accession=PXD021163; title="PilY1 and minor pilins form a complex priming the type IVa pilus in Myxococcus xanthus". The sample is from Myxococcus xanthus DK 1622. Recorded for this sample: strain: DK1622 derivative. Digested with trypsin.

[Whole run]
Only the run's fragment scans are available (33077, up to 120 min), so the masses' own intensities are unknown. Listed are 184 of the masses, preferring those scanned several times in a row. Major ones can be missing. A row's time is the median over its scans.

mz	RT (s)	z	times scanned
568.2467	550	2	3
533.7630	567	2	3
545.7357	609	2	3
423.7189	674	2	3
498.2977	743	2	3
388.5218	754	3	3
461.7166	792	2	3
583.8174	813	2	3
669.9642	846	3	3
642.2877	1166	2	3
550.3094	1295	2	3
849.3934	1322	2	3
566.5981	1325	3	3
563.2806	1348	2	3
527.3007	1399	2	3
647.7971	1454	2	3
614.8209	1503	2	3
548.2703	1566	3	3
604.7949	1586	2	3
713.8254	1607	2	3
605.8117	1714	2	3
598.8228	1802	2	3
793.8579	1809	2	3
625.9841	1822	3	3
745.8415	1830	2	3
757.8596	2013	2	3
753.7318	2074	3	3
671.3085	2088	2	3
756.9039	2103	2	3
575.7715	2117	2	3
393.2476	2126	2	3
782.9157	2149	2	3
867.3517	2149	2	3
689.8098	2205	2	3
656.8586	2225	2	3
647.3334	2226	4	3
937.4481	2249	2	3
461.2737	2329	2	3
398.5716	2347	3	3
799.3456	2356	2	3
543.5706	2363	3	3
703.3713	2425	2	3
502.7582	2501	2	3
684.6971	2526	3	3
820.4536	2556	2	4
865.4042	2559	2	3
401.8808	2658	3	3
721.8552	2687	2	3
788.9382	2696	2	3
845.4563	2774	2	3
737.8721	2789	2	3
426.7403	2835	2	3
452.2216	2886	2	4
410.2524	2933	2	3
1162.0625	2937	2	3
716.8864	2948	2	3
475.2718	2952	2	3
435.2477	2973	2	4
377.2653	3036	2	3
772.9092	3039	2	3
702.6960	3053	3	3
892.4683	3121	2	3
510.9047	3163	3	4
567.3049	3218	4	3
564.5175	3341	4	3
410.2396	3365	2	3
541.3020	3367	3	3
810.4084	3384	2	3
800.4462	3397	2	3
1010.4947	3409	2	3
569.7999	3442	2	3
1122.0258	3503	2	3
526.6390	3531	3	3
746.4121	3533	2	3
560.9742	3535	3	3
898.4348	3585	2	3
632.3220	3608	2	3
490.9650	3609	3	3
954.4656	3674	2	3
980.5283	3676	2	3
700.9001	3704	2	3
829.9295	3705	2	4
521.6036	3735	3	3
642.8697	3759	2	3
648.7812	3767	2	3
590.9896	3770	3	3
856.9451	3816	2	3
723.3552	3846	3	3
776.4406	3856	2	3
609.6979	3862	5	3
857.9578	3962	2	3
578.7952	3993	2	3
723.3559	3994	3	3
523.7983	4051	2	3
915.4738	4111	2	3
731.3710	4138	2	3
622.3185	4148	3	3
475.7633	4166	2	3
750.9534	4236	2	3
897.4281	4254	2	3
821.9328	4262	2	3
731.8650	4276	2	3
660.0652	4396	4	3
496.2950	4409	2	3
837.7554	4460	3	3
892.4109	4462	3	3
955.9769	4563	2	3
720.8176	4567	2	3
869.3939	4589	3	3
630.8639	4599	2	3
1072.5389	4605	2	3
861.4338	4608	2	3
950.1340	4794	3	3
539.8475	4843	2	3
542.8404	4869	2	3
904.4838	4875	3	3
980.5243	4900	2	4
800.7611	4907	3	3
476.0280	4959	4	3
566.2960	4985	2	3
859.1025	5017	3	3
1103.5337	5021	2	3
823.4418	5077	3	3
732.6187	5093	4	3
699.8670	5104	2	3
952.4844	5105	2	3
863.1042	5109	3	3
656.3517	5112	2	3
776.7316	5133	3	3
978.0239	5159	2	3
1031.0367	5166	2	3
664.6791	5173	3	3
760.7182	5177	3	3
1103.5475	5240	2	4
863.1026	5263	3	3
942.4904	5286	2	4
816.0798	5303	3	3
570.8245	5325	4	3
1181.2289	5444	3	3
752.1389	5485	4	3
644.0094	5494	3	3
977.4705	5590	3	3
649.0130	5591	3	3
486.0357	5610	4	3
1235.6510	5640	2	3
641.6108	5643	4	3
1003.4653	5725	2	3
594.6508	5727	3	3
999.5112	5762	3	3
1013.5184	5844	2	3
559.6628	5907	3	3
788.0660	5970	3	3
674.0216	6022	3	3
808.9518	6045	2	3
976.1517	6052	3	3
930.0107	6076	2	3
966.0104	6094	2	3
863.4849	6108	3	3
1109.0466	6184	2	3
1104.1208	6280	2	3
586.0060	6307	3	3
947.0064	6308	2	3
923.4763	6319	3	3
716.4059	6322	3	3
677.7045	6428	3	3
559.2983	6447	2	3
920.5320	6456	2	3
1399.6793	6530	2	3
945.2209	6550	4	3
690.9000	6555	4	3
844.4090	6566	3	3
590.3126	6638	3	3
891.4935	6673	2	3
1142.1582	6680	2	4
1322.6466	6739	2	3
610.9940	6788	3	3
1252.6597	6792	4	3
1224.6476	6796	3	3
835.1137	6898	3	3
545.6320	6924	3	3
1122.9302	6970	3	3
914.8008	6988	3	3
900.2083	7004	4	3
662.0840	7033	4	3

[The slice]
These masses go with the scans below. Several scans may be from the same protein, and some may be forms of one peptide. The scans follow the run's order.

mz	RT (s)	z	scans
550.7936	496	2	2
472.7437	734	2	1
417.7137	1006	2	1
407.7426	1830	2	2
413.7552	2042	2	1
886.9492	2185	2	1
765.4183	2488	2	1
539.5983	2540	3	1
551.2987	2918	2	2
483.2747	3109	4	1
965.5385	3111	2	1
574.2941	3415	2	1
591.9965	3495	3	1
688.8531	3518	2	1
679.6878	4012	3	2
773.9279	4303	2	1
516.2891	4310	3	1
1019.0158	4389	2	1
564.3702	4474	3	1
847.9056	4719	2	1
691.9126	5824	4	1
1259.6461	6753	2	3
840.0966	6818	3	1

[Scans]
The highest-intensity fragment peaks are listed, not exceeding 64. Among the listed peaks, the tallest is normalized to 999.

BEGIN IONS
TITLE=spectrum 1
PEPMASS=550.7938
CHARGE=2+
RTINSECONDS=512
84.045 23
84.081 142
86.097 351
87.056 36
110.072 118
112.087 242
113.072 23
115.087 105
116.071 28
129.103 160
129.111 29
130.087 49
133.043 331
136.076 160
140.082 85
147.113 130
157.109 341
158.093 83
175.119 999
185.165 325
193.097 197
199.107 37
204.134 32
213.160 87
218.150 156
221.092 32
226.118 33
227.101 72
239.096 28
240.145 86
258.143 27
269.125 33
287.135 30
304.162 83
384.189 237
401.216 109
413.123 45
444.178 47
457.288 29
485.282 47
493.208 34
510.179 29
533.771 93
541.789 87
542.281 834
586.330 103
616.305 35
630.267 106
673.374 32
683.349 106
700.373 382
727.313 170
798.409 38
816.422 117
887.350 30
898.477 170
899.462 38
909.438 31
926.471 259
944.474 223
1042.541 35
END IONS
Peaks accounted for: y1 +R = 175.119; y2 +E = 304.162; y3 +P = 401.216; y5 +TN = 616.305; y7 +SI = 816.422; y8 +Q = 944.474; b4 = 485.282; b5 +T = 586.330; b6 +N = 700.373; b8 +PE = 926.471; y1-H2O = 157.109; y1-NH3 = 158.093; y2-NH3 = 287.135; y3-NH3 = 384.189; y7-H2O = 798.409; b6-NH3 = 683.349; b8-NH3 = 909.438; a1 = 129.111; a4 = 457.288; a8 = 898.477; precursor-H2O(2+) = 541.789; precursor-NH3(2+) = 542.281; internal PE-CO = 199.107; internal PE = 227.101; Imm-E-H2O = 84.045; Imm-L/I = 86.097; Imm-N = 87.056; Imm-R-NH3 = 112.087
Interpretation: RQSITNPER
Match probability: 99%
Source protein: Chaperone protein DnaK (dnaK, Q1D7I0)

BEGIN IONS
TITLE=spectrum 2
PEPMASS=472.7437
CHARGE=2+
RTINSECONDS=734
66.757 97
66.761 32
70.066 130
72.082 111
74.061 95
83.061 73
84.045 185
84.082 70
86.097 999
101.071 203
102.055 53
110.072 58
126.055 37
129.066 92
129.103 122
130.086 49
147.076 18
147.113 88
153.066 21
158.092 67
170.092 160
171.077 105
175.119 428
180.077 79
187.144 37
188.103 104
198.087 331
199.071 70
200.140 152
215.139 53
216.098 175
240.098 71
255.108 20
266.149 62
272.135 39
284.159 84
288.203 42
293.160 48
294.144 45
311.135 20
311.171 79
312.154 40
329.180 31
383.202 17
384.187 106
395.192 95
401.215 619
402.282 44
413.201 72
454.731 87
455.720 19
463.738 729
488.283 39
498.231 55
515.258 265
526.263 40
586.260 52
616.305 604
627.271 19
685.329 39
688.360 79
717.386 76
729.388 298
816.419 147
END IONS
Against scan 1, the neutral mass is about 156.10 Da lighter. Shared peaks include that scan's y1, y3, y5 and y7. Moved by the same mass: that scan's b4 to 329.180 (b3 here).
Peaks accounted for: y1 +R = 175.119; y3 +PE = 401.215; y4 +N = 515.258; y5 +T = 616.305; y6 +I = 729.388; y7 +S = 816.419; b2 +QS = 216.098; b3 +I = 329.180; y1-NH3 = 158.092; y3-H2O = 383.202; y3-NH3 = 384.187; y4-NH3 = 498.231; b2-H2O = 198.087; b2-NH3 = 199.071; b3-H2O = 311.171; b3-NH3 = 312.154; b4-NH3 = 413.201; b5-H2O = 526.263; a1 = 101.071; a2 = 188.103; precursor-H2O(2+) = 463.738; internal IT-CO = 187.144; internal IT = 215.139; Imm-P = 70.066; Imm-T = 74.061; Imm-E-H2O = 84.045; Imm-L/I = 86.097; Imm-E = 102.055
Interpretation: QSITNPER
Match probability: 99%
Source protein: Chaperone protein DnaK (dnaK, Q1D7I0)

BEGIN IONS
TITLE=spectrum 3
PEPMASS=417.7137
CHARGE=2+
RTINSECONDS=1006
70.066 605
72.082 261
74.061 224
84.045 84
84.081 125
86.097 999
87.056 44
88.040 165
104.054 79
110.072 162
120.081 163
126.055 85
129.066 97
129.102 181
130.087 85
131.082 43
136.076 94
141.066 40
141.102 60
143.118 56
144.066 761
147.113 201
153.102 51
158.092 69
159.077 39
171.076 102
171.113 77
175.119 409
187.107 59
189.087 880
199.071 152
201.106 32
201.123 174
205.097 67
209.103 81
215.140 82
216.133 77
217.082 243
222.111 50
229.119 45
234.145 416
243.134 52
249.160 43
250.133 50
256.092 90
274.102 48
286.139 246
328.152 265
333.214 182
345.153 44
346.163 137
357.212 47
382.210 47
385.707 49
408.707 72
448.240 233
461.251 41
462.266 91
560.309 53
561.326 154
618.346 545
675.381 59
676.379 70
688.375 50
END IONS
Peaks accounted for: y1 +K = 147.113; y2 +S = 234.145; y3 +V = 333.214; y4 +D = 448.240; y5 +L = 561.326; y6 +G = 618.346; b2 +DT = 217.082; b3 +G = 274.102; y1-H2O = 129.102; y1-NH3 = 130.087; y2-H2O = 216.133; b2-H2O = 199.071; b3-H2O = 256.092; a1 = 88.040; a2 = 189.087; precursor-H2O(2+) = 408.707; internal TG-CO = 131.082; internal TG-H2O = 141.066; internal GL-CO = 143.118; internal TG = 159.077; internal GL = 171.113; internal VS = 187.107; internal LD-CO = 201.123; internal LD = 229.119; internal GLD = 286.139; Imm-V = 72.082; Imm-T = 74.061; Imm-K-NH3 = 84.081; Imm-L/I = 86.097
Interpretation: DTGLDVSK
Match probability: 99%
Source protein: Chaperone protein DnaK (dnaK, Q1D7I0)

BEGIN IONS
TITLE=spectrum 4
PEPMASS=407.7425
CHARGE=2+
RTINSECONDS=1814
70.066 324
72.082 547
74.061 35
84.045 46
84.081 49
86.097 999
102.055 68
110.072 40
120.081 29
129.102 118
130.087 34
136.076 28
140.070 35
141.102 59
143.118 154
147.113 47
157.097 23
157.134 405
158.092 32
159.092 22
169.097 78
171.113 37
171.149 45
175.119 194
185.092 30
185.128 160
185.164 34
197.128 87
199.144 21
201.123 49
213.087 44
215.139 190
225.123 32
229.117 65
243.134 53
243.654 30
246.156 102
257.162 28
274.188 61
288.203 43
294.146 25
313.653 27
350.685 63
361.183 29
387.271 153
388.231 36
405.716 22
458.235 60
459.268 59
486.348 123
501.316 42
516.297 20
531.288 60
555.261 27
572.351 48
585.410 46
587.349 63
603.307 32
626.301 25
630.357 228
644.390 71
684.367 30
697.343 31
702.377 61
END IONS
Peaks accounted for: y1 +R = 175.119; y2 +I = 288.203; y3 +V = 387.271; y4 +N = 501.316; y5 +E = 630.357; b2 +LA = 185.128; y1-NH3 = 158.092; y6-NH3 = 684.367; a2 = 157.134; Imm-V = 72.082; Imm-E-H2O = 84.045; Imm-L/I = 86.097; Imm-E = 102.055
Interpretation: LAENVIR
Match probability: 75%

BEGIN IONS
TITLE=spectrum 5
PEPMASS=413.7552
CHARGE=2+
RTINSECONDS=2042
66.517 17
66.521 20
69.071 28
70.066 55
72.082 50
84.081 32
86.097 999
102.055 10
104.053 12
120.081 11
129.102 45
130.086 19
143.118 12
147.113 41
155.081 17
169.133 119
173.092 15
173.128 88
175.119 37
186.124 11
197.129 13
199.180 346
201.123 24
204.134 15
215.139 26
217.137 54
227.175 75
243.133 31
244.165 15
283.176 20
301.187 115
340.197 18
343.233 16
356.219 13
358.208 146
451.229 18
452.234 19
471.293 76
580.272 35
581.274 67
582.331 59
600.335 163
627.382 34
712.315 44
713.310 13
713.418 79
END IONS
Peaks accounted for: y1 +K = 147.113; y2 +G = 204.134; y3 +P = 301.187; y4 +G = 358.208; y5 +L = 471.293; y6 +E = 600.335; y7 +I = 713.418; b2 +II = 227.175; b3 +E = 356.219; y1-H2O = 129.102; y1-NH3 = 130.086; y2-H2O = 186.124; y3-H2O = 283.176; y4-H2O = 340.197; a2 = 199.180; internal GP = 155.081; internal IE-CO = 215.139; internal IE = 243.133; Imm-P = 70.066; Imm-K-NH3 = 84.081; Imm-L/I = 86.097; Imm-E = 102.055
Interpretation: IIELGPGK
Match probability: 99%
Source protein: Malonyl CoA-acyl carrier protein transacylase (fabD, Q1D340)

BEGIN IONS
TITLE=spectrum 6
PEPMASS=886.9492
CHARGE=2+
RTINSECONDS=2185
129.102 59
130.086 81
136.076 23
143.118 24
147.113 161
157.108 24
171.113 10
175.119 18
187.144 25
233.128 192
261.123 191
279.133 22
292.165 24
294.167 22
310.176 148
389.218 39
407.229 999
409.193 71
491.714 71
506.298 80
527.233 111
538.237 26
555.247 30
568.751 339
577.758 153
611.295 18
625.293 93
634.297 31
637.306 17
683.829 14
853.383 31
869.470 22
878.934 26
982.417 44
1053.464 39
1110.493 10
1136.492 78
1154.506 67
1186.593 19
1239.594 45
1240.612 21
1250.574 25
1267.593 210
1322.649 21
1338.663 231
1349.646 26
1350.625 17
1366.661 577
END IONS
Peaks accounted for: y1 +K = 147.113; y2 +Y = 310.176; y3 +P = 407.229; y4 +V = 506.298; b2 +RH = 294.167; b3 +D = 409.193; b4 +E = 538.237; b5 +V = 637.306; b7 +SE = 853.383; b8 +E = 982.417; b8(2+) = 491.714; b9 +A = 1053.464; b9(2+) = 527.233; b10 +T = 1154.506; b10(2+) = 577.758; b11 +L = 1267.593; b11(2+) = 634.297; b12 +V = 1366.661; b12(2+) = 683.829; y1-H2O = 129.102; y1-NH3 = 130.086; y2-H2O = 292.165; y3-H2O = 389.218; b10-H2O = 1136.492; b10-H2O(2+) = 568.751; b11-NH3 = 1250.574; b11-H2O(2+) = 625.293; b12-NH3 = 1349.646; a11 = 1239.594; a12 = 1338.663; internal PY-CO = 233.128; internal PY = 261.123; Imm-Y = 136.076
Interpretation: RHDEVSEEATLVPYK
Match probability: 90%
Source protein: Chaperone protein DnaK (dnaK, Q1D7I0)

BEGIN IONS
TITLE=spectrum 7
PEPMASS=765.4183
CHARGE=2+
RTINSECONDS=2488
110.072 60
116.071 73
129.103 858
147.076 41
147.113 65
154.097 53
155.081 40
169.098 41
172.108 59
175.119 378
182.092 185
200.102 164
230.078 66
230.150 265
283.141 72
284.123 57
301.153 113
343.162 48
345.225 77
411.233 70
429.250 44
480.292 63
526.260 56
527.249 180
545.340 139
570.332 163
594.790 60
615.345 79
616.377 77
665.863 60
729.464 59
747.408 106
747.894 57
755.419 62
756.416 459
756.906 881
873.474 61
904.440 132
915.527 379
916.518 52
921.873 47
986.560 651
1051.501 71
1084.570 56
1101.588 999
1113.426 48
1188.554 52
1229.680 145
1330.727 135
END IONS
Peaks accounted for: y1 +R = 175.119; y5 = 545.340; y6 +A = 616.377; y7 +I = 729.464; y9 +GE = 915.527; y10 +A = 986.560; y11 +D = 1101.588; y12 +K = 1229.680; y12(2+) = 615.345; y13 +T = 1330.727; y13(2+) = 665.863; b2 +QA = 200.102; b3 +T = 301.153; b4 +K = 429.250; y11-NH3 = 1084.570; b2-H2O = 182.092; b3-H2O = 283.141; b3-NH3 = 284.123; b4-H2O = 411.233; b5-H2O = 526.260; b5-NH3 = 527.249; a2 = 172.108; precursor-H2O(2+) = 756.416; precursor-NH3(2+) = 756.906; internal TK = 230.150
Interpretation: QATKDAGEIAGLTVR
Match probability: 99%
Source protein: Chaperone protein DnaK (dnaK, Q1D7I0)

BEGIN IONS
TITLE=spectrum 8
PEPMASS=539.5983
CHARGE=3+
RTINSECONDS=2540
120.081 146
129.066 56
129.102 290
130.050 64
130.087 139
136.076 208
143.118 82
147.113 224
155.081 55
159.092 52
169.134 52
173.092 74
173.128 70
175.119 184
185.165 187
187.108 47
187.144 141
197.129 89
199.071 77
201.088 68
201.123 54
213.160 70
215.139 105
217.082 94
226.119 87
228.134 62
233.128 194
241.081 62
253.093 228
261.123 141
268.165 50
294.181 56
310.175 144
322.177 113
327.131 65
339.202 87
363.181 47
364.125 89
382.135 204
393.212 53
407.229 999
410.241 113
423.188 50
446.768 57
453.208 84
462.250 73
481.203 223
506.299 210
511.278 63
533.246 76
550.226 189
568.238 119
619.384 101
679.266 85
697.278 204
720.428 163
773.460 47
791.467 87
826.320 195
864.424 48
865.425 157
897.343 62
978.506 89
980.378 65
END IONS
Compared with scan 6, this peptide measures about 156.11 Da lighter. Recurring here: that scan's y1, y2, y3 and y4. Shifted by that mass: that scan's b4 to 382.135 (b3 here), b5 to 481.203 (b4 here), b7 to 697.278 (b6 here), b8 to 826.320 (b7 here).
Peaks accounted for: y1 +K = 147.113; y2 +Y = 310.175; y3 +P = 407.229; y4 +V = 506.299; y5 +L = 619.384; y6 +T = 720.428; y7 +A = 791.467; b2 +HD = 253.093; b3 +E = 382.135; b4 +V = 481.203; b5 +S = 568.238; b6 +E = 697.278; b7 +E = 826.320; y1-H2O = 129.102; y1-NH3 = 130.087; y7-H2O = 773.460; b3-H2O = 364.125; b5-H2O = 550.226; b6-H2O = 679.266; a4 = 453.208; internal AT-H2O = 155.081; internal VP-CO = 169.134; internal AT = 173.092; internal LV-CO = 185.165; internal VS = 187.108; internal TL-CO = 187.144; internal VP = 197.129; internal SE-H2O = 199.071; internal EA = 201.088; internal LV = 213.160; internal TL = 215.139; internal SE = 217.082; internal PY-CO = 233.128; internal PY = 261.123; Imm-Y = 136.076
Interpretation: HDEVSEEATLVPYK
Match probability: 99%
Source protein: Chaperone protein DnaK (dnaK, Q1D7I0)

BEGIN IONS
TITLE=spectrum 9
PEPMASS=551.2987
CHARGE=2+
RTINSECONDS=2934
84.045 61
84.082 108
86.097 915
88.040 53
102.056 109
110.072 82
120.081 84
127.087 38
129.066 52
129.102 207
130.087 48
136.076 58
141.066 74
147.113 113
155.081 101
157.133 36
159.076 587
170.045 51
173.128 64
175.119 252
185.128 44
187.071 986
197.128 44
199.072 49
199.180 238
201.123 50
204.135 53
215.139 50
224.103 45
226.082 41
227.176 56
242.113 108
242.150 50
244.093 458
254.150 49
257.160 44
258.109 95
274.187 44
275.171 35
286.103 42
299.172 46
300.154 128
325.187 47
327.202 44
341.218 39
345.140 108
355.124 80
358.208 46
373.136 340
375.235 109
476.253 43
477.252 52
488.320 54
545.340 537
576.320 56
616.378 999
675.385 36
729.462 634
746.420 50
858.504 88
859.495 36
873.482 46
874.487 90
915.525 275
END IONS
Against scan 7, this peptide measures about 428.24 Da lighter. The peaks in common include that scan's y1, y5, y6, y7 and y9.
Peaks accounted for: y1 +R = 175.119; y2 +V = 274.187; y3 +T = 375.235; y4 +L = 488.320; y5 +G = 545.340; y6 +A = 616.378; y7 +I = 729.462; y8 +E = 858.504; y9 +G = 915.525; b2 +DA = 187.071; b3 +G = 244.093; b4 +E = 373.136; y2-NH3 = 257.160; y3-NH3 = 358.208; b3-H2O = 226.082; b4-H2O = 355.124; a1 = 88.040; a2 = 159.076; a4 = 345.140; internal AG = 129.066; internal IA-CO = 157.133; internal TV-CO = 173.128; internal IA = 185.128; internal LT-H2O = 197.128; internal TV = 201.123; internal LT = 215.139; internal IAG = 242.150; internal AGE = 258.109; internal GEI = 300.154; Imm-E-H2O = 84.045; Imm-L/I = 86.097; Imm-E = 102.056
Interpretation: DAGEIAGLTVR
Match probability: 99%
Source protein: Chaperone protein DnaK (dnaK, Q1D7I0)

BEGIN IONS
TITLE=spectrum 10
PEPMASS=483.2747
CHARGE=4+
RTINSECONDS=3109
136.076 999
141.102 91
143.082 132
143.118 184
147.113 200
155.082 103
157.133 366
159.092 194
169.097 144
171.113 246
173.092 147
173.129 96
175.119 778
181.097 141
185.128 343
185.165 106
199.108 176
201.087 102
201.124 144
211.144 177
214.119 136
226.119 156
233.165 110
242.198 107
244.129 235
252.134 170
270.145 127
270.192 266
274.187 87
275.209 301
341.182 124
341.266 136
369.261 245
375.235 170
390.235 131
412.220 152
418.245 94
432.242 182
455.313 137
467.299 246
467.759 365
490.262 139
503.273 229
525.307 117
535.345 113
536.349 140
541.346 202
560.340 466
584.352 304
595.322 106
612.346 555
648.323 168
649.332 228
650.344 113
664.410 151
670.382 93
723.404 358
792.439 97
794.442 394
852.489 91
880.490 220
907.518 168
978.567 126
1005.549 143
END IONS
Peaks accounted for: y1 +K = 147.113; y2 +K = 275.209; y3 +D = 390.235; y5 +GL = 560.340; y6 +Y = 723.404; y7 +A = 794.442; y8 +L = 907.518; y9 +A = 978.567; y10(2+) +A = 525.307; b2 +RI = 270.192; b3 +V = 369.261; b5 +NE = 612.346; b7-H2O = 792.439; b8-H2O(2+) = 432.242; b9-H2O(2+) = 467.759; b10-H2O = 1005.549; b10-H2O(2+) = 503.273; a2 = 242.198; a3 = 341.266; a5 = 584.352; internal AA = 143.082; internal GL-CO = 143.118; internal TA-H2O = 155.082; internal AL-CO = 157.133; internal GL = 171.113; internal TA = 173.092; internal PT-H2O = 181.097; internal AL = 185.128; internal PT = 199.108; internal VN = 214.119; internal DK = 244.129; internal PTA-H2O = 252.134; internal PTA = 270.145; internal PTAA = 341.182; internal PTAAA = 412.220; Imm-Y = 136.076
Interpretation: RIVNEPTAAALAYGLDKK
Match probability: 99%
Source protein: Chaperone protein DnaK (dnaK, Q1D7I0)

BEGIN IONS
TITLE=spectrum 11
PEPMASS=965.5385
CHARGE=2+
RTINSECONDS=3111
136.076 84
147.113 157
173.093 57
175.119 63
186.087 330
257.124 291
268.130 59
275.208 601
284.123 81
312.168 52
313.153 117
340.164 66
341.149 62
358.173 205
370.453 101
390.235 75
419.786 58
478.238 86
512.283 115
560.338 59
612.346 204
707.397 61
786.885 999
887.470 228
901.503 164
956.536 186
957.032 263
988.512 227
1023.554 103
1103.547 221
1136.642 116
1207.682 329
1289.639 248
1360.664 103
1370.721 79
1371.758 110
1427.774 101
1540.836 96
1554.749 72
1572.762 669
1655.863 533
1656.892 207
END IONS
Same neutral mass as scan 10, at another charge and at about the same time. The peaks in common include that scan's b5, y1, y2, y3 and y5.
Peaks accounted for: y1 +K = 147.113; y2 +K = 275.208; y3 +D = 390.235; y5 +GL = 560.338; b5 = 612.346; b10 = 1023.554; b10(2+) = 512.283; b11 +L = 1136.642; b12 +A = 1207.682; b14 +YG = 1427.774; b15 +L = 1540.836; b16 +D = 1655.863; precursor-H2O(2+) = 956.536; precursor-NH3(2+) = 957.032; Imm-Y = 136.076
Interpretation: RIVNEPTAAALAYGLDKK
Match probability: 99%
Source protein: Chaperone protein DnaK (dnaK, Q1D7I0)

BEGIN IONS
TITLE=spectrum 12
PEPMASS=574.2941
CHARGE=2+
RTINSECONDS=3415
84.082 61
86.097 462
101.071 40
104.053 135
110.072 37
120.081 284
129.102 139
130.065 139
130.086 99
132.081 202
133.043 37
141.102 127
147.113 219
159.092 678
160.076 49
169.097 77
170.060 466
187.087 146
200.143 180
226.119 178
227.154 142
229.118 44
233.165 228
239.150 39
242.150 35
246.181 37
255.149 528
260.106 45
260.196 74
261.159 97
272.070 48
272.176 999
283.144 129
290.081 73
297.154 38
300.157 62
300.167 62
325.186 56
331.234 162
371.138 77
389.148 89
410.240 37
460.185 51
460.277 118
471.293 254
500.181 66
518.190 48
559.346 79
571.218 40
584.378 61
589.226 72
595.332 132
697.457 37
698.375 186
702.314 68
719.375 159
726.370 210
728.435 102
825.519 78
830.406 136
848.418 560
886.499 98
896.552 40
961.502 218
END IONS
Peaks accounted for: y1 +K = 147.113; y2 +L = 260.196; y3 +A = 331.234; y4 +E = 460.277; y5 +V = 559.346; y6 +C(+57.02) = 719.375; y7 +E = 848.418; y8 +I = 961.502; b2 +WI = 300.167; y1-H2O = 129.102; y1-NH3 = 130.086; y7-H2O = 830.406; a2 = 272.176; internal VE = 229.118; internal C(+57.02)V = 260.106; internal EC(+57.02)-H2O = 272.070; internal EC(+57.02) = 290.081; internal VEA = 300.157; internal EC(+57.02)V-H2O = 371.138; internal EC(+57.02)V = 389.148; internal C(+57.02)VEA = 460.185; internal EC(+57.02)VE = 518.190; Imm-K-NH3 = 84.082; Imm-L/I = 86.097; Imm-C(cam) = 133.043; Imm-W = 159.092
Interpretation: WIEC(+57.02)VEALK
Match probability: 99%
Source protein: Malonyl CoA-acyl carrier protein transacylase (fabD, Q1D340)
Further peaks fit a co-eluting peptide: VRPAGGGMPAGALLPQVK/3 at m/z 573.66, with y2 = 246.181; y4 = 471.293; y5 = 584.378; b7 = 595.332; y6 = 697.457; b8 = 726.370; y8 = 825.519; y9 = 896.552

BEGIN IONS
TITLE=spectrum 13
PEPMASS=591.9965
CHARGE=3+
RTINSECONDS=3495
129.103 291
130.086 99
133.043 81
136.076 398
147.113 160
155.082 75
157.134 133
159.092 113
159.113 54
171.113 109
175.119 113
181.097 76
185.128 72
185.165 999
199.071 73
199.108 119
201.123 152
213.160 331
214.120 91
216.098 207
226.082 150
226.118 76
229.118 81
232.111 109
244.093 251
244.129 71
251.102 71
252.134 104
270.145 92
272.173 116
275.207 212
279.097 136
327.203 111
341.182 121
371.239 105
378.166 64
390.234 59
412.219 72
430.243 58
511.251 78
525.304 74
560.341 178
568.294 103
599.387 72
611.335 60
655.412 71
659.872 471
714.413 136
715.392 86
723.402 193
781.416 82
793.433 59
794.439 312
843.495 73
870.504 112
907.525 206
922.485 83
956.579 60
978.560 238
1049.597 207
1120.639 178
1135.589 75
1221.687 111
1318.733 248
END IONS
Against scan 11, the neutral mass is about 156.09 Da lighter. Shared peaks include scan 11's y1, y2, y3 and y5.
Peaks accounted for: y1 +K = 147.113; y2 +K = 275.207; y3 +D = 390.234; y5 +GL = 560.341; y6 +Y = 723.402; y7 +A = 794.439; y8 +L = 907.525; y9 +A = 978.560; y10 +A = 1049.597; y10(2+) = 525.304; y11 +A = 1120.639; y12 +T = 1221.687; y13 +P = 1318.733; y13(2+) = 659.872; y15(2+) +NE = 781.416; b2 +IV = 213.160; b3 +N = 327.203; y1-H2O = 129.103; y1-NH3 = 130.086; y14-H2O(2+) = 715.392; a2 = 185.165; internal AL-CO = 157.134; internal GL = 171.113; internal PT-H2O = 181.097; internal AL = 185.128; internal PT = 199.108; internal LD-CO = 201.123; internal VN = 214.120; internal NE-CO = 216.098; internal NE-H2O = 226.082; internal LD = 229.118; internal NE = 244.093; internal DK = 244.129; internal PTA-H2O = 252.134; internal PTA = 270.145; internal PTAA = 341.182; internal PTAAA = 412.219; Imm-Y = 136.076
Interpretation: IVNEPTAAALAYGLDKK
Match probability: 99%
Source protein: Chaperone protein DnaK (dnaK, Q1D7I0)

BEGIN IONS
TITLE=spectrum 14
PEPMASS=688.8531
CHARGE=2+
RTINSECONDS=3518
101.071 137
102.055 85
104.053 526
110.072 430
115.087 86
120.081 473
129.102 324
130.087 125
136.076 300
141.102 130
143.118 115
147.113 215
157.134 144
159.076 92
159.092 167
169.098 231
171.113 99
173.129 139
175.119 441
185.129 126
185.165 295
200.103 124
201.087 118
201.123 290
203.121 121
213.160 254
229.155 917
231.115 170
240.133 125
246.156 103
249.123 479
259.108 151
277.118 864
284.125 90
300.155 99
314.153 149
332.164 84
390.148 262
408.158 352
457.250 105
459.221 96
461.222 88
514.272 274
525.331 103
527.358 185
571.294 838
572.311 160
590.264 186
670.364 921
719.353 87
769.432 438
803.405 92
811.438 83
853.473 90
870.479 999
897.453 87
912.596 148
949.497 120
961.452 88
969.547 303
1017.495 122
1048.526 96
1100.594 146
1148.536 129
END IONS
Peaks accounted for: y1 +R = 175.119; y2 +A = 246.156; y4 +PN = 457.250; y5 +G = 514.272; y6 +G = 571.294; y7 +V = 670.364; y8 +V = 769.432; y9 +T = 870.479; y10 +V = 969.547; y11 +M = 1100.594; b2 +EF = 277.118; b3 +M = 408.158; b2-H2O = 259.108; b3-H2O = 390.148; b5-H2O = 590.264; a1 = 102.055; a2 = 249.123; internal VT-CO = 173.129; internal VT = 201.123; internal MV-CO = 203.121; internal MV = 231.115; internal MVT-H2O = 314.153; internal MVT = 332.164; Imm-M = 104.053; Imm-F = 120.081
Interpretation: EFMVTVVGGPNAR
Match probability: 99%
Source protein: 3-hydroxyanthranilate 3,4-dioxygenase (nbaC, Q1DDU3)

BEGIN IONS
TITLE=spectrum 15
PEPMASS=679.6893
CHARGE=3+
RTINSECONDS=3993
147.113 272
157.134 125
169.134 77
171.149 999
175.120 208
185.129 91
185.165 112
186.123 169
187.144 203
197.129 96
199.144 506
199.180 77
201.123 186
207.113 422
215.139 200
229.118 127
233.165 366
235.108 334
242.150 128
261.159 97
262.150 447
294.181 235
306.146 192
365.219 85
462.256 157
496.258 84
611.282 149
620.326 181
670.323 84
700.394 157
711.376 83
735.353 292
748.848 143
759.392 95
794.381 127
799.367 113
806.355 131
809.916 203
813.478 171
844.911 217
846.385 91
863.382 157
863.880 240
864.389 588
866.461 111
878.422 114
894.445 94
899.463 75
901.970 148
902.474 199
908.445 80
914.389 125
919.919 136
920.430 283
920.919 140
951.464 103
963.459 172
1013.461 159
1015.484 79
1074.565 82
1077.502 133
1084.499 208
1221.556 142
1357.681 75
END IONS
Peaks accounted for: y1 +K = 147.113; y4 +SLD = 462.256; y6 +SA = 620.326; y7 +D = 735.353; y8 +E = 864.389; y9 +V = 963.459; y10 +N = 1077.502; b2 +IT = 215.139; b6 = 700.394; b7 +L = 813.478; b9 +FN = 1074.565; y8-H2O = 846.385; b2-H2O = 197.129; a2 = 187.144
Interpretation: ITKDIELFNVEDSASLDK
Match probability: 90%
Source protein: Malonyl CoA-acyl carrier protein transacylase (fabD, Q1D340)

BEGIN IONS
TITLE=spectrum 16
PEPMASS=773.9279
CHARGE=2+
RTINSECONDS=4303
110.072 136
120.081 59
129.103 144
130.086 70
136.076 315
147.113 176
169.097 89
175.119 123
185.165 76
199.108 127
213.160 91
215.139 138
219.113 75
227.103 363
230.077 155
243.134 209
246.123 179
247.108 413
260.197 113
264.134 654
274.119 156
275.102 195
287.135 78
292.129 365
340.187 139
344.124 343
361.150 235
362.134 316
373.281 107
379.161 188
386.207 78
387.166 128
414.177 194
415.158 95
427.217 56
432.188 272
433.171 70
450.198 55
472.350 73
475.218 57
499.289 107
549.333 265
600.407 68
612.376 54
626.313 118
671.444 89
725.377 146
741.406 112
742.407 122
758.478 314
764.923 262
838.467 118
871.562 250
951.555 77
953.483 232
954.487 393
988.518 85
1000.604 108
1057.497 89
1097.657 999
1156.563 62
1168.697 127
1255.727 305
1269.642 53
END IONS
Peaks accounted for: y1 +K = 147.113; y2 +L = 260.197; y3 +L = 373.281; y4 +V = 472.350; y5 +Q = 600.407; y6 +A = 671.444; y7 +S = 758.478; y8 +I = 871.562; y9 +E = 1000.604; y10 +P = 1097.657; y10(2+) = 549.333; y11 +A = 1168.697; y12 +S = 1255.727; b2 +QY = 292.129; b3 +S = 379.161; b4 +A = 450.198; y1-H2O = 129.103; y1-NH3 = 130.086; b2-H2O = 274.119; b2-NH3 = 275.102; b3-H2O = 361.150; b3-NH3 = 362.134; b4-H2O = 432.188; b4-NH3 = 433.171; b10-H2O = 1057.497; b11-H2O = 1156.563; b12-H2O = 1269.642; a2 = 264.134; precursor-H2O(2+) = 764.923; internal AP = 169.097; internal VL-CO = 185.165; internal PE-CO = 199.108; internal VL = 213.160; internal EI-CO = 215.139; internal PE = 227.103; internal EI = 243.134; internal SAQ = 287.135; internal PEI = 340.187; internal PEIS = 427.217; internal PEISAQ = 626.313; Imm-Y = 136.076
Interpretation: QYSAPEISAQVLLK
Match probability: 99%
Source protein: Chaperone protein DnaK (dnaK, Q1D7I0)

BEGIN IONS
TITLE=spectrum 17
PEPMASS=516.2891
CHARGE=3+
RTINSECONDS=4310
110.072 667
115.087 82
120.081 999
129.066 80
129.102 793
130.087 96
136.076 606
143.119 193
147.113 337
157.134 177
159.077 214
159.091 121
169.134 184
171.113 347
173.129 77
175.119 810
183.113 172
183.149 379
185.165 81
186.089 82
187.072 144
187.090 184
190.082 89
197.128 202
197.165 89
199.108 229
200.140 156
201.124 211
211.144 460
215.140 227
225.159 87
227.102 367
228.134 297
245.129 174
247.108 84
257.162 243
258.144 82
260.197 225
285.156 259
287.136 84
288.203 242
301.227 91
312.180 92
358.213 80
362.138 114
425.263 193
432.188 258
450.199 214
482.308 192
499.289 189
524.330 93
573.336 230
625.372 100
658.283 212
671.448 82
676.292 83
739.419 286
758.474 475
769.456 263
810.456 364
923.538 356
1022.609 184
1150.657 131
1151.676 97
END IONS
Same neutral mass as scan 16, in a different charge state and at about the same time. Shared peaks include that scan's b4, y1, y2, y6 and y7.
Peaks accounted for: y1 +K = 147.113; y2 +L = 260.197; y6 = 671.448; y7 +S = 758.474; b4 = 450.199; b6 +PE = 676.292; y1-H2O = 129.102; y1-NH3 = 130.087; y11-NH3 = 1151.676; b3-NH3 = 362.138; b4-H2O = 432.188; b6-H2O = 658.283; Imm-Y = 136.076
Interpretation: QYSAPEISAQVLLK
Match probability: 90%
Source protein: Chaperone protein DnaK (dnaK, Q1D7I0)

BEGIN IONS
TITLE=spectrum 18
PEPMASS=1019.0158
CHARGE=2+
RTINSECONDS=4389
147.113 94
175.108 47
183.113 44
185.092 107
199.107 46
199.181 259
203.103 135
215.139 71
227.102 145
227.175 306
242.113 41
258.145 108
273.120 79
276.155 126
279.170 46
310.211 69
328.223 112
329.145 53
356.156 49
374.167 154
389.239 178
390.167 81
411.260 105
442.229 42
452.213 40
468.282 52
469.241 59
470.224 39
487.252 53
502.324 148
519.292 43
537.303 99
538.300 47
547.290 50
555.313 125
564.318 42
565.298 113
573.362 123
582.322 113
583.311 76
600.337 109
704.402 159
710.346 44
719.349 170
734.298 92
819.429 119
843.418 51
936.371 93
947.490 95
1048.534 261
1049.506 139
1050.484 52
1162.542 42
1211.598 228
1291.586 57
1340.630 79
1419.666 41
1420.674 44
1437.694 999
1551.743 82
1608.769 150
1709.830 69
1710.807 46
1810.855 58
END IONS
Peaks accounted for: y1 +K = 147.113; y2 +E = 276.155; y3 +L = 389.239; y4 +L = 502.324; y5 +A = 573.362; y6 +M = 704.402; y7 +D = 819.429; y8 +Q = 947.490; y9 +T = 1048.534; y10 +Y = 1211.598; y11 +E = 1340.630; y12 +P = 1437.694; y12(2+) = 719.349; y13 +N = 1551.743; y14 +G = 1608.769; y16 +TT = 1810.855; b2 +LL = 227.175; b3 +T = 328.223; b6 +TGN = 600.337; y2-H2O = 258.145; y12-NH3 = 1420.674; y12-H2O(2+) = 710.346; b3-H2O = 310.211; b4-H2O = 411.260; b5-H2O = 468.282; b6-H2O = 582.322; b6-NH3 = 583.311; a2 = 199.181; internal TT-CO = 175.108; internal TT-H2O = 185.092; internal PE-CO = 199.107; internal TT = 203.103; internal LT = 215.139; internal PE = 227.102; internal TGN = 273.120; internal TTGN = 374.167; internal PEY = 390.167; internal PEYTQD = 734.298
Interpretation: LLTTGNPEYTQDMALLEK
Match probability: 99%
Source protein: Biotin synthase (bioB, Q1DCV9)

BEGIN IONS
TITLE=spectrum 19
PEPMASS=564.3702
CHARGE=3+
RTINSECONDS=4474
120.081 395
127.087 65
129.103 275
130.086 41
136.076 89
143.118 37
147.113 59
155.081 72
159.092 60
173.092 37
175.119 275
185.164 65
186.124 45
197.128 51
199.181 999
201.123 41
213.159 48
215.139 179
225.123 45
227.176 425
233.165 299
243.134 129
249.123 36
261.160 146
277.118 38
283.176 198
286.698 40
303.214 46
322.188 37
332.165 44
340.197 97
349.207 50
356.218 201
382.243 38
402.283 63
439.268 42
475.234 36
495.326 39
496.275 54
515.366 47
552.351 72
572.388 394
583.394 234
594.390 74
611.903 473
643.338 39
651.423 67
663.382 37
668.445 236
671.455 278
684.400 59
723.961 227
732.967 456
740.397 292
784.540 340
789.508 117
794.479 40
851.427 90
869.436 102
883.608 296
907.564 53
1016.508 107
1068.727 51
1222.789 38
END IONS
Relative to scan 5, this peptide measures about 864.59 Da heavier. Shared peaks include scan 5's b2 and b3. Shifted by that mass: that scan's y2 to 1068.727 (y10 here), y4 to 1222.789 (y12 here).
Peaks accounted for: y1 +R = 175.119; y2 +K = 303.214; y3 +V = 402.283; y4 +L = 515.366; y5 +G = 572.388; y5(2+) = 286.698; y6 +V = 671.455; y7 +L = 784.540; y8 +V = 883.608; y10 +GK = 1068.727; y11(2+) +P = 583.394; y12 +G = 1222.789; y12(2+) = 611.903; y13(2+) +L = 668.445; y14(2+) +E = 732.967; y15(2+) +I = 789.508; b2 +II = 227.176; b3 +E = 356.218; b9 = 907.564; y14-H2O(2+) = 723.961; a2 = 199.181; internal GP-CO = 127.087; internal GP = 155.081; internal VL-CO = 185.164; internal GK = 186.124; internal VL = 213.159; internal IE-CO = 215.139; internal IE-H2O = 225.123; internal IE = 243.134; internal PGK = 283.176; internal GPGK = 340.197; internal PGKV = 382.243; internal PGKVL = 495.326
Interpretation: IIELGPGKVLVGLVKR
Match probability: 99%
Source protein: Malonyl CoA-acyl carrier protein transacylase (fabD, Q1D340)
Further peaks fit a co-eluting peptide: IFEPFFTTK/2 at m/z 565.30, with y1 = 147.113; b2 = 261.160; y3 = 349.207; y4 = 496.275; y6 = 740.397; y7 = 869.436; y8 = 1016.508

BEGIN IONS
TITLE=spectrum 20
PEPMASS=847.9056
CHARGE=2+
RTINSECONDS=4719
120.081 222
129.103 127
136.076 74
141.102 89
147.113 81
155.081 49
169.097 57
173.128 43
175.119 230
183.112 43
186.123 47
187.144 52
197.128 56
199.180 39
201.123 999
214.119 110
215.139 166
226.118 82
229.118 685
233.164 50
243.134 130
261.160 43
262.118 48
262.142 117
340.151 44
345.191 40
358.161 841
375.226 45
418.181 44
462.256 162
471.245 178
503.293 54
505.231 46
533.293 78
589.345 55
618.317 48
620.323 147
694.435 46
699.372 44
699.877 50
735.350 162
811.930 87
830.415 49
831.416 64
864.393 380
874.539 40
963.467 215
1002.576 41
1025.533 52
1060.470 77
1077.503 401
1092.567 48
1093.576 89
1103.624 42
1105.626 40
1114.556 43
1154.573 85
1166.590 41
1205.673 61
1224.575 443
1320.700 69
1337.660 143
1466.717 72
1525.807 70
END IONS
Compared with scan 15, this peptide measures about 342.25 Da lighter. Recurring here: scan 15's y1, y4, y6, y7, y8, y9 and y10.
Peaks accounted for: y1 +K = 147.113; y2 +D = 262.142; y3 +L = 375.226; y4 +S = 462.256; y5 +A = 533.293; y6 +S = 620.323; y7 +D = 735.350; y8 +E = 864.393; y9 +V = 963.467; y10 +N = 1077.503; y11 +F = 1224.575; y12 +L = 1337.660; y13 +E = 1466.717; b2 +DI = 229.118; b3 +E = 358.161; b4 +L = 471.245; b5 +F = 618.317; b7 +NV = 831.416; y1-H2O = 129.103; y10-NH3 = 1060.470; b3-H2O = 340.151; a2 = 201.123; internal NV-CO = 186.123; internal NV = 214.119; internal IE-CO = 215.139; internal LF-CO = 233.164; internal IE = 243.134; internal LF = 261.160; internal FN = 262.118; Imm-F = 120.081
Interpretation: DIELFNVEDSASLDK
Match probability: 90%
Source protein: Malonyl CoA-acyl carrier protein transacylase (fabD, Q1D340)

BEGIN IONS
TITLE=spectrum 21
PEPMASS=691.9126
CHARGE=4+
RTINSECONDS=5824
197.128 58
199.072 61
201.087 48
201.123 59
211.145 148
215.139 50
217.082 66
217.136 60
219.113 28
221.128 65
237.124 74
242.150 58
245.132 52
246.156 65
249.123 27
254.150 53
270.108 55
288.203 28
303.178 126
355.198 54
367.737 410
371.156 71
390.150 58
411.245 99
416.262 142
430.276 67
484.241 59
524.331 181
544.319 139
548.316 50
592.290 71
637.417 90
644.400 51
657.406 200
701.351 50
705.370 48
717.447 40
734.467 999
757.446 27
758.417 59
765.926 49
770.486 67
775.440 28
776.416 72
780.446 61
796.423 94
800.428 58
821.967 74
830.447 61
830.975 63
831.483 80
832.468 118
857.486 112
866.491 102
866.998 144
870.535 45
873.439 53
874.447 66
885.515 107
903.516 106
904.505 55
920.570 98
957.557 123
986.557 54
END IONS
Peaks accounted for: y3 +HVR = 411.245; y4 +I = 524.331; y5 +I = 637.417; y6 +P = 734.467; y6(2+) = 367.737; y8 +SV = 920.570; b2 +IP = 211.145; b14(2+) = 780.446; b15(2+) +T = 830.975; b16(2+) +A = 866.491; y6-NH3 = 717.447; y15-H2O(2+) = 832.468; b15-H2O(2+) = 821.967; b16-H2O(2+) = 857.486; b18-H2O(2+) = 957.557; internal VP = 197.128; internal LS = 201.123; internal TL = 215.139; internal FT-CO = 221.128; internal IQ = 242.150; internal FT = 249.123; b15(2+) iso1 = 831.483; b16(2+) iso1 = 866.998
Interpretation: IPIQHVGKPLDFTLTALSVPIIHVR
Match probability: 90%
Source protein: Immunity MXAN-0049 protein domain-containing protein (MXAN_0847, Q1DE14)

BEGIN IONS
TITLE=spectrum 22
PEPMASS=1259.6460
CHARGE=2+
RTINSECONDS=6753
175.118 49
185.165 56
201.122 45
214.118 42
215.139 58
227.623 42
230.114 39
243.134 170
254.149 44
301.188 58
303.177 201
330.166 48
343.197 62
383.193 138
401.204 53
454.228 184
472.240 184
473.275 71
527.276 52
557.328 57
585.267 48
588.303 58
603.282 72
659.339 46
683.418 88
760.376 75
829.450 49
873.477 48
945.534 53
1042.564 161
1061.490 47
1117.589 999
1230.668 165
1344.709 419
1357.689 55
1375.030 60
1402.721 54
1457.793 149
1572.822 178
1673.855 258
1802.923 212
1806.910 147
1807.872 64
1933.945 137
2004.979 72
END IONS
Peaks accounted for: y3 +GPK = 301.188; y5 +AT = 473.275; y6 +D = 588.303; y7 +A = 659.339; y8 +T = 760.376; y9 +L = 873.477; y11 +PF = 1117.589; y12 +L = 1230.668; y13 +N = 1344.709; y14 +I = 1457.793; y15 +D = 1572.822; y16 +T = 1673.855; y17 +E = 1802.923; y18 +M = 1933.945; y19 +A = 2004.979; b2 +IE = 243.134; b10 = 1061.490; a2 = 215.139; internal LS = 201.122; internal SAA = 230.114; internal ELS = 330.166; internal LSAA = 343.197; internal ELSA = 401.204
Interpretation: IELSAAMETDINLPFLTADATGPK
Match probability: 99%
Source protein: Chaperone protein DnaK (dnaK, Q1D7I0)

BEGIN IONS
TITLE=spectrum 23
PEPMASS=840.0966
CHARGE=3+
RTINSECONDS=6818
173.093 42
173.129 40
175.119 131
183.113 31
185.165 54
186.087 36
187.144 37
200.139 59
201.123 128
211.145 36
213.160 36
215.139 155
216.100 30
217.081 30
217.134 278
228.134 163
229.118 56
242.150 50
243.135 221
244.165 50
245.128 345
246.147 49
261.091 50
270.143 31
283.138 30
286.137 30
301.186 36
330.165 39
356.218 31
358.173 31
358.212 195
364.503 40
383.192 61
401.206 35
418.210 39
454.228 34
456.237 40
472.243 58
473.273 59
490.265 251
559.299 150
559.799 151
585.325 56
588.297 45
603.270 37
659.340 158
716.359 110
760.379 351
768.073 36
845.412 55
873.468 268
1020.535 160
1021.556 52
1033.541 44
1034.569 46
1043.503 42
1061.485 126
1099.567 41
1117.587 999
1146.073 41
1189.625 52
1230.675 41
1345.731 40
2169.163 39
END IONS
The same neutral mass as scan 22, in a different charge state. The peaks in common include that scan's y3, y5, y6, y7, y8, y9, y11 and y12.
Peaks accounted for: y2 +PK = 244.165; y3 +G = 301.186; y5 +AT = 473.273; y6 +D = 588.297; y7 +A = 659.340; y8 +T = 760.379; y9 +L = 873.468; y10 +F = 1020.535; y11 +P = 1117.587; y11(2+) = 559.299; y12 +L = 1230.675; b2 +IE = 243.135; b3 +L = 356.218; b6 +SAA = 585.325; b7 +M = 716.359; b8 +E = 845.412; b10 +TD = 1061.485; y5-H2O(2+) = 228.134; y6-NH3(2+) = 286.137; y11-H2O = 1099.567; a2 = 215.139; internal TA = 173.093; internal LS-CO = 173.129; internal LS-H2O = 183.113; internal LS = 201.123; internal LP = 211.145; internal TD = 217.081; internal PF-CO = 217.134; internal DI = 229.118; internal PF = 245.128; internal ME = 261.091; internal ELS = 330.165; internal LPF = 358.212; internal ELSA = 401.206; y11(2+) iso1 = 559.799
Interpretation: IELSAAMETDINLPFLTADATGPK
Match probability: 99%
Source protein: Chaperone protein DnaK (dnaK, Q1D7I0)

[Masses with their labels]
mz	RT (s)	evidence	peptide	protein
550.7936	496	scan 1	RQSITNPER	dnaK
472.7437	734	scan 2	QSITNPER	dnaK
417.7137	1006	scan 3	DTGLDVSK	dnaK
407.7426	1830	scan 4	LAENVIR (uncertain)	-
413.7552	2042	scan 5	IIELGPGK	fabD
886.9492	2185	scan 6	RHDEVSEEATLVPYK	dnaK
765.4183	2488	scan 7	QATKDAGEIAGLTVR	dnaK
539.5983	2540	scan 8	HDEVSEEATLVPYK	dnaK
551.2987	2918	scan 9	DAGEIAGLTVR	dnaK
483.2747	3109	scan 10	RIVNEPTAAALAYGLDKK	dnaK
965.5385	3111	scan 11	RIVNEPTAAALAYGLDKK	dnaK
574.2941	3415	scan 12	WIEC(+57.02)VEALK	fabD
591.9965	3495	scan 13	IVNEPTAAALAYGLDKK	dnaK
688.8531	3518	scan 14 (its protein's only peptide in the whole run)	EFMVTVVGGPNAR	nbaC (rests on one peptide)
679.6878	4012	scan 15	ITKDIELFNVEDSASLDK	fabD
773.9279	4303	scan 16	QYSAPEISAQVLLK	dnaK
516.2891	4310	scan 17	QYSAPEISAQVLLK	dnaK
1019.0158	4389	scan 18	LLTTGNPEYTQDMALLEK	bioB
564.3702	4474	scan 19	IIELGPGKVLVGLVKR	fabD
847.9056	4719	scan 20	DIELFNVEDSASLDK	fabD
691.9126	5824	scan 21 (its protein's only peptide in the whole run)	IPIQHVGKPLDFTLTALSVPIIHVR	Immunity MXAN-0049 protein domain-containing protein (Q1DE14) (rests on one peptide)
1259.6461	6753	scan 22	IELSAAMETDINLPFLTADATGPK	dnaK
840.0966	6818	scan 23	IELSAAMETDINLPFLTADATGPK	dnaK

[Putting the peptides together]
- Scans 1, 2, 3, 6, 7, 8, 9, 10, 11, 13, 16, 17, 22 and 23: 11 peptides of Chaperone protein DnaK (dnaK, Q1D7I0). These scans cover residues 56-64, 76-90, 107-120, 150-182, 240-247 and 264-287 of its 636 residues.
- Scans 5, 12, 15, 19 and 20: 5 peptides of Malonyl CoA-acyl carrier protein transacylase (fabD, Q1D340). These scans cover residues 256-264 and 271-304 of its 313 residues.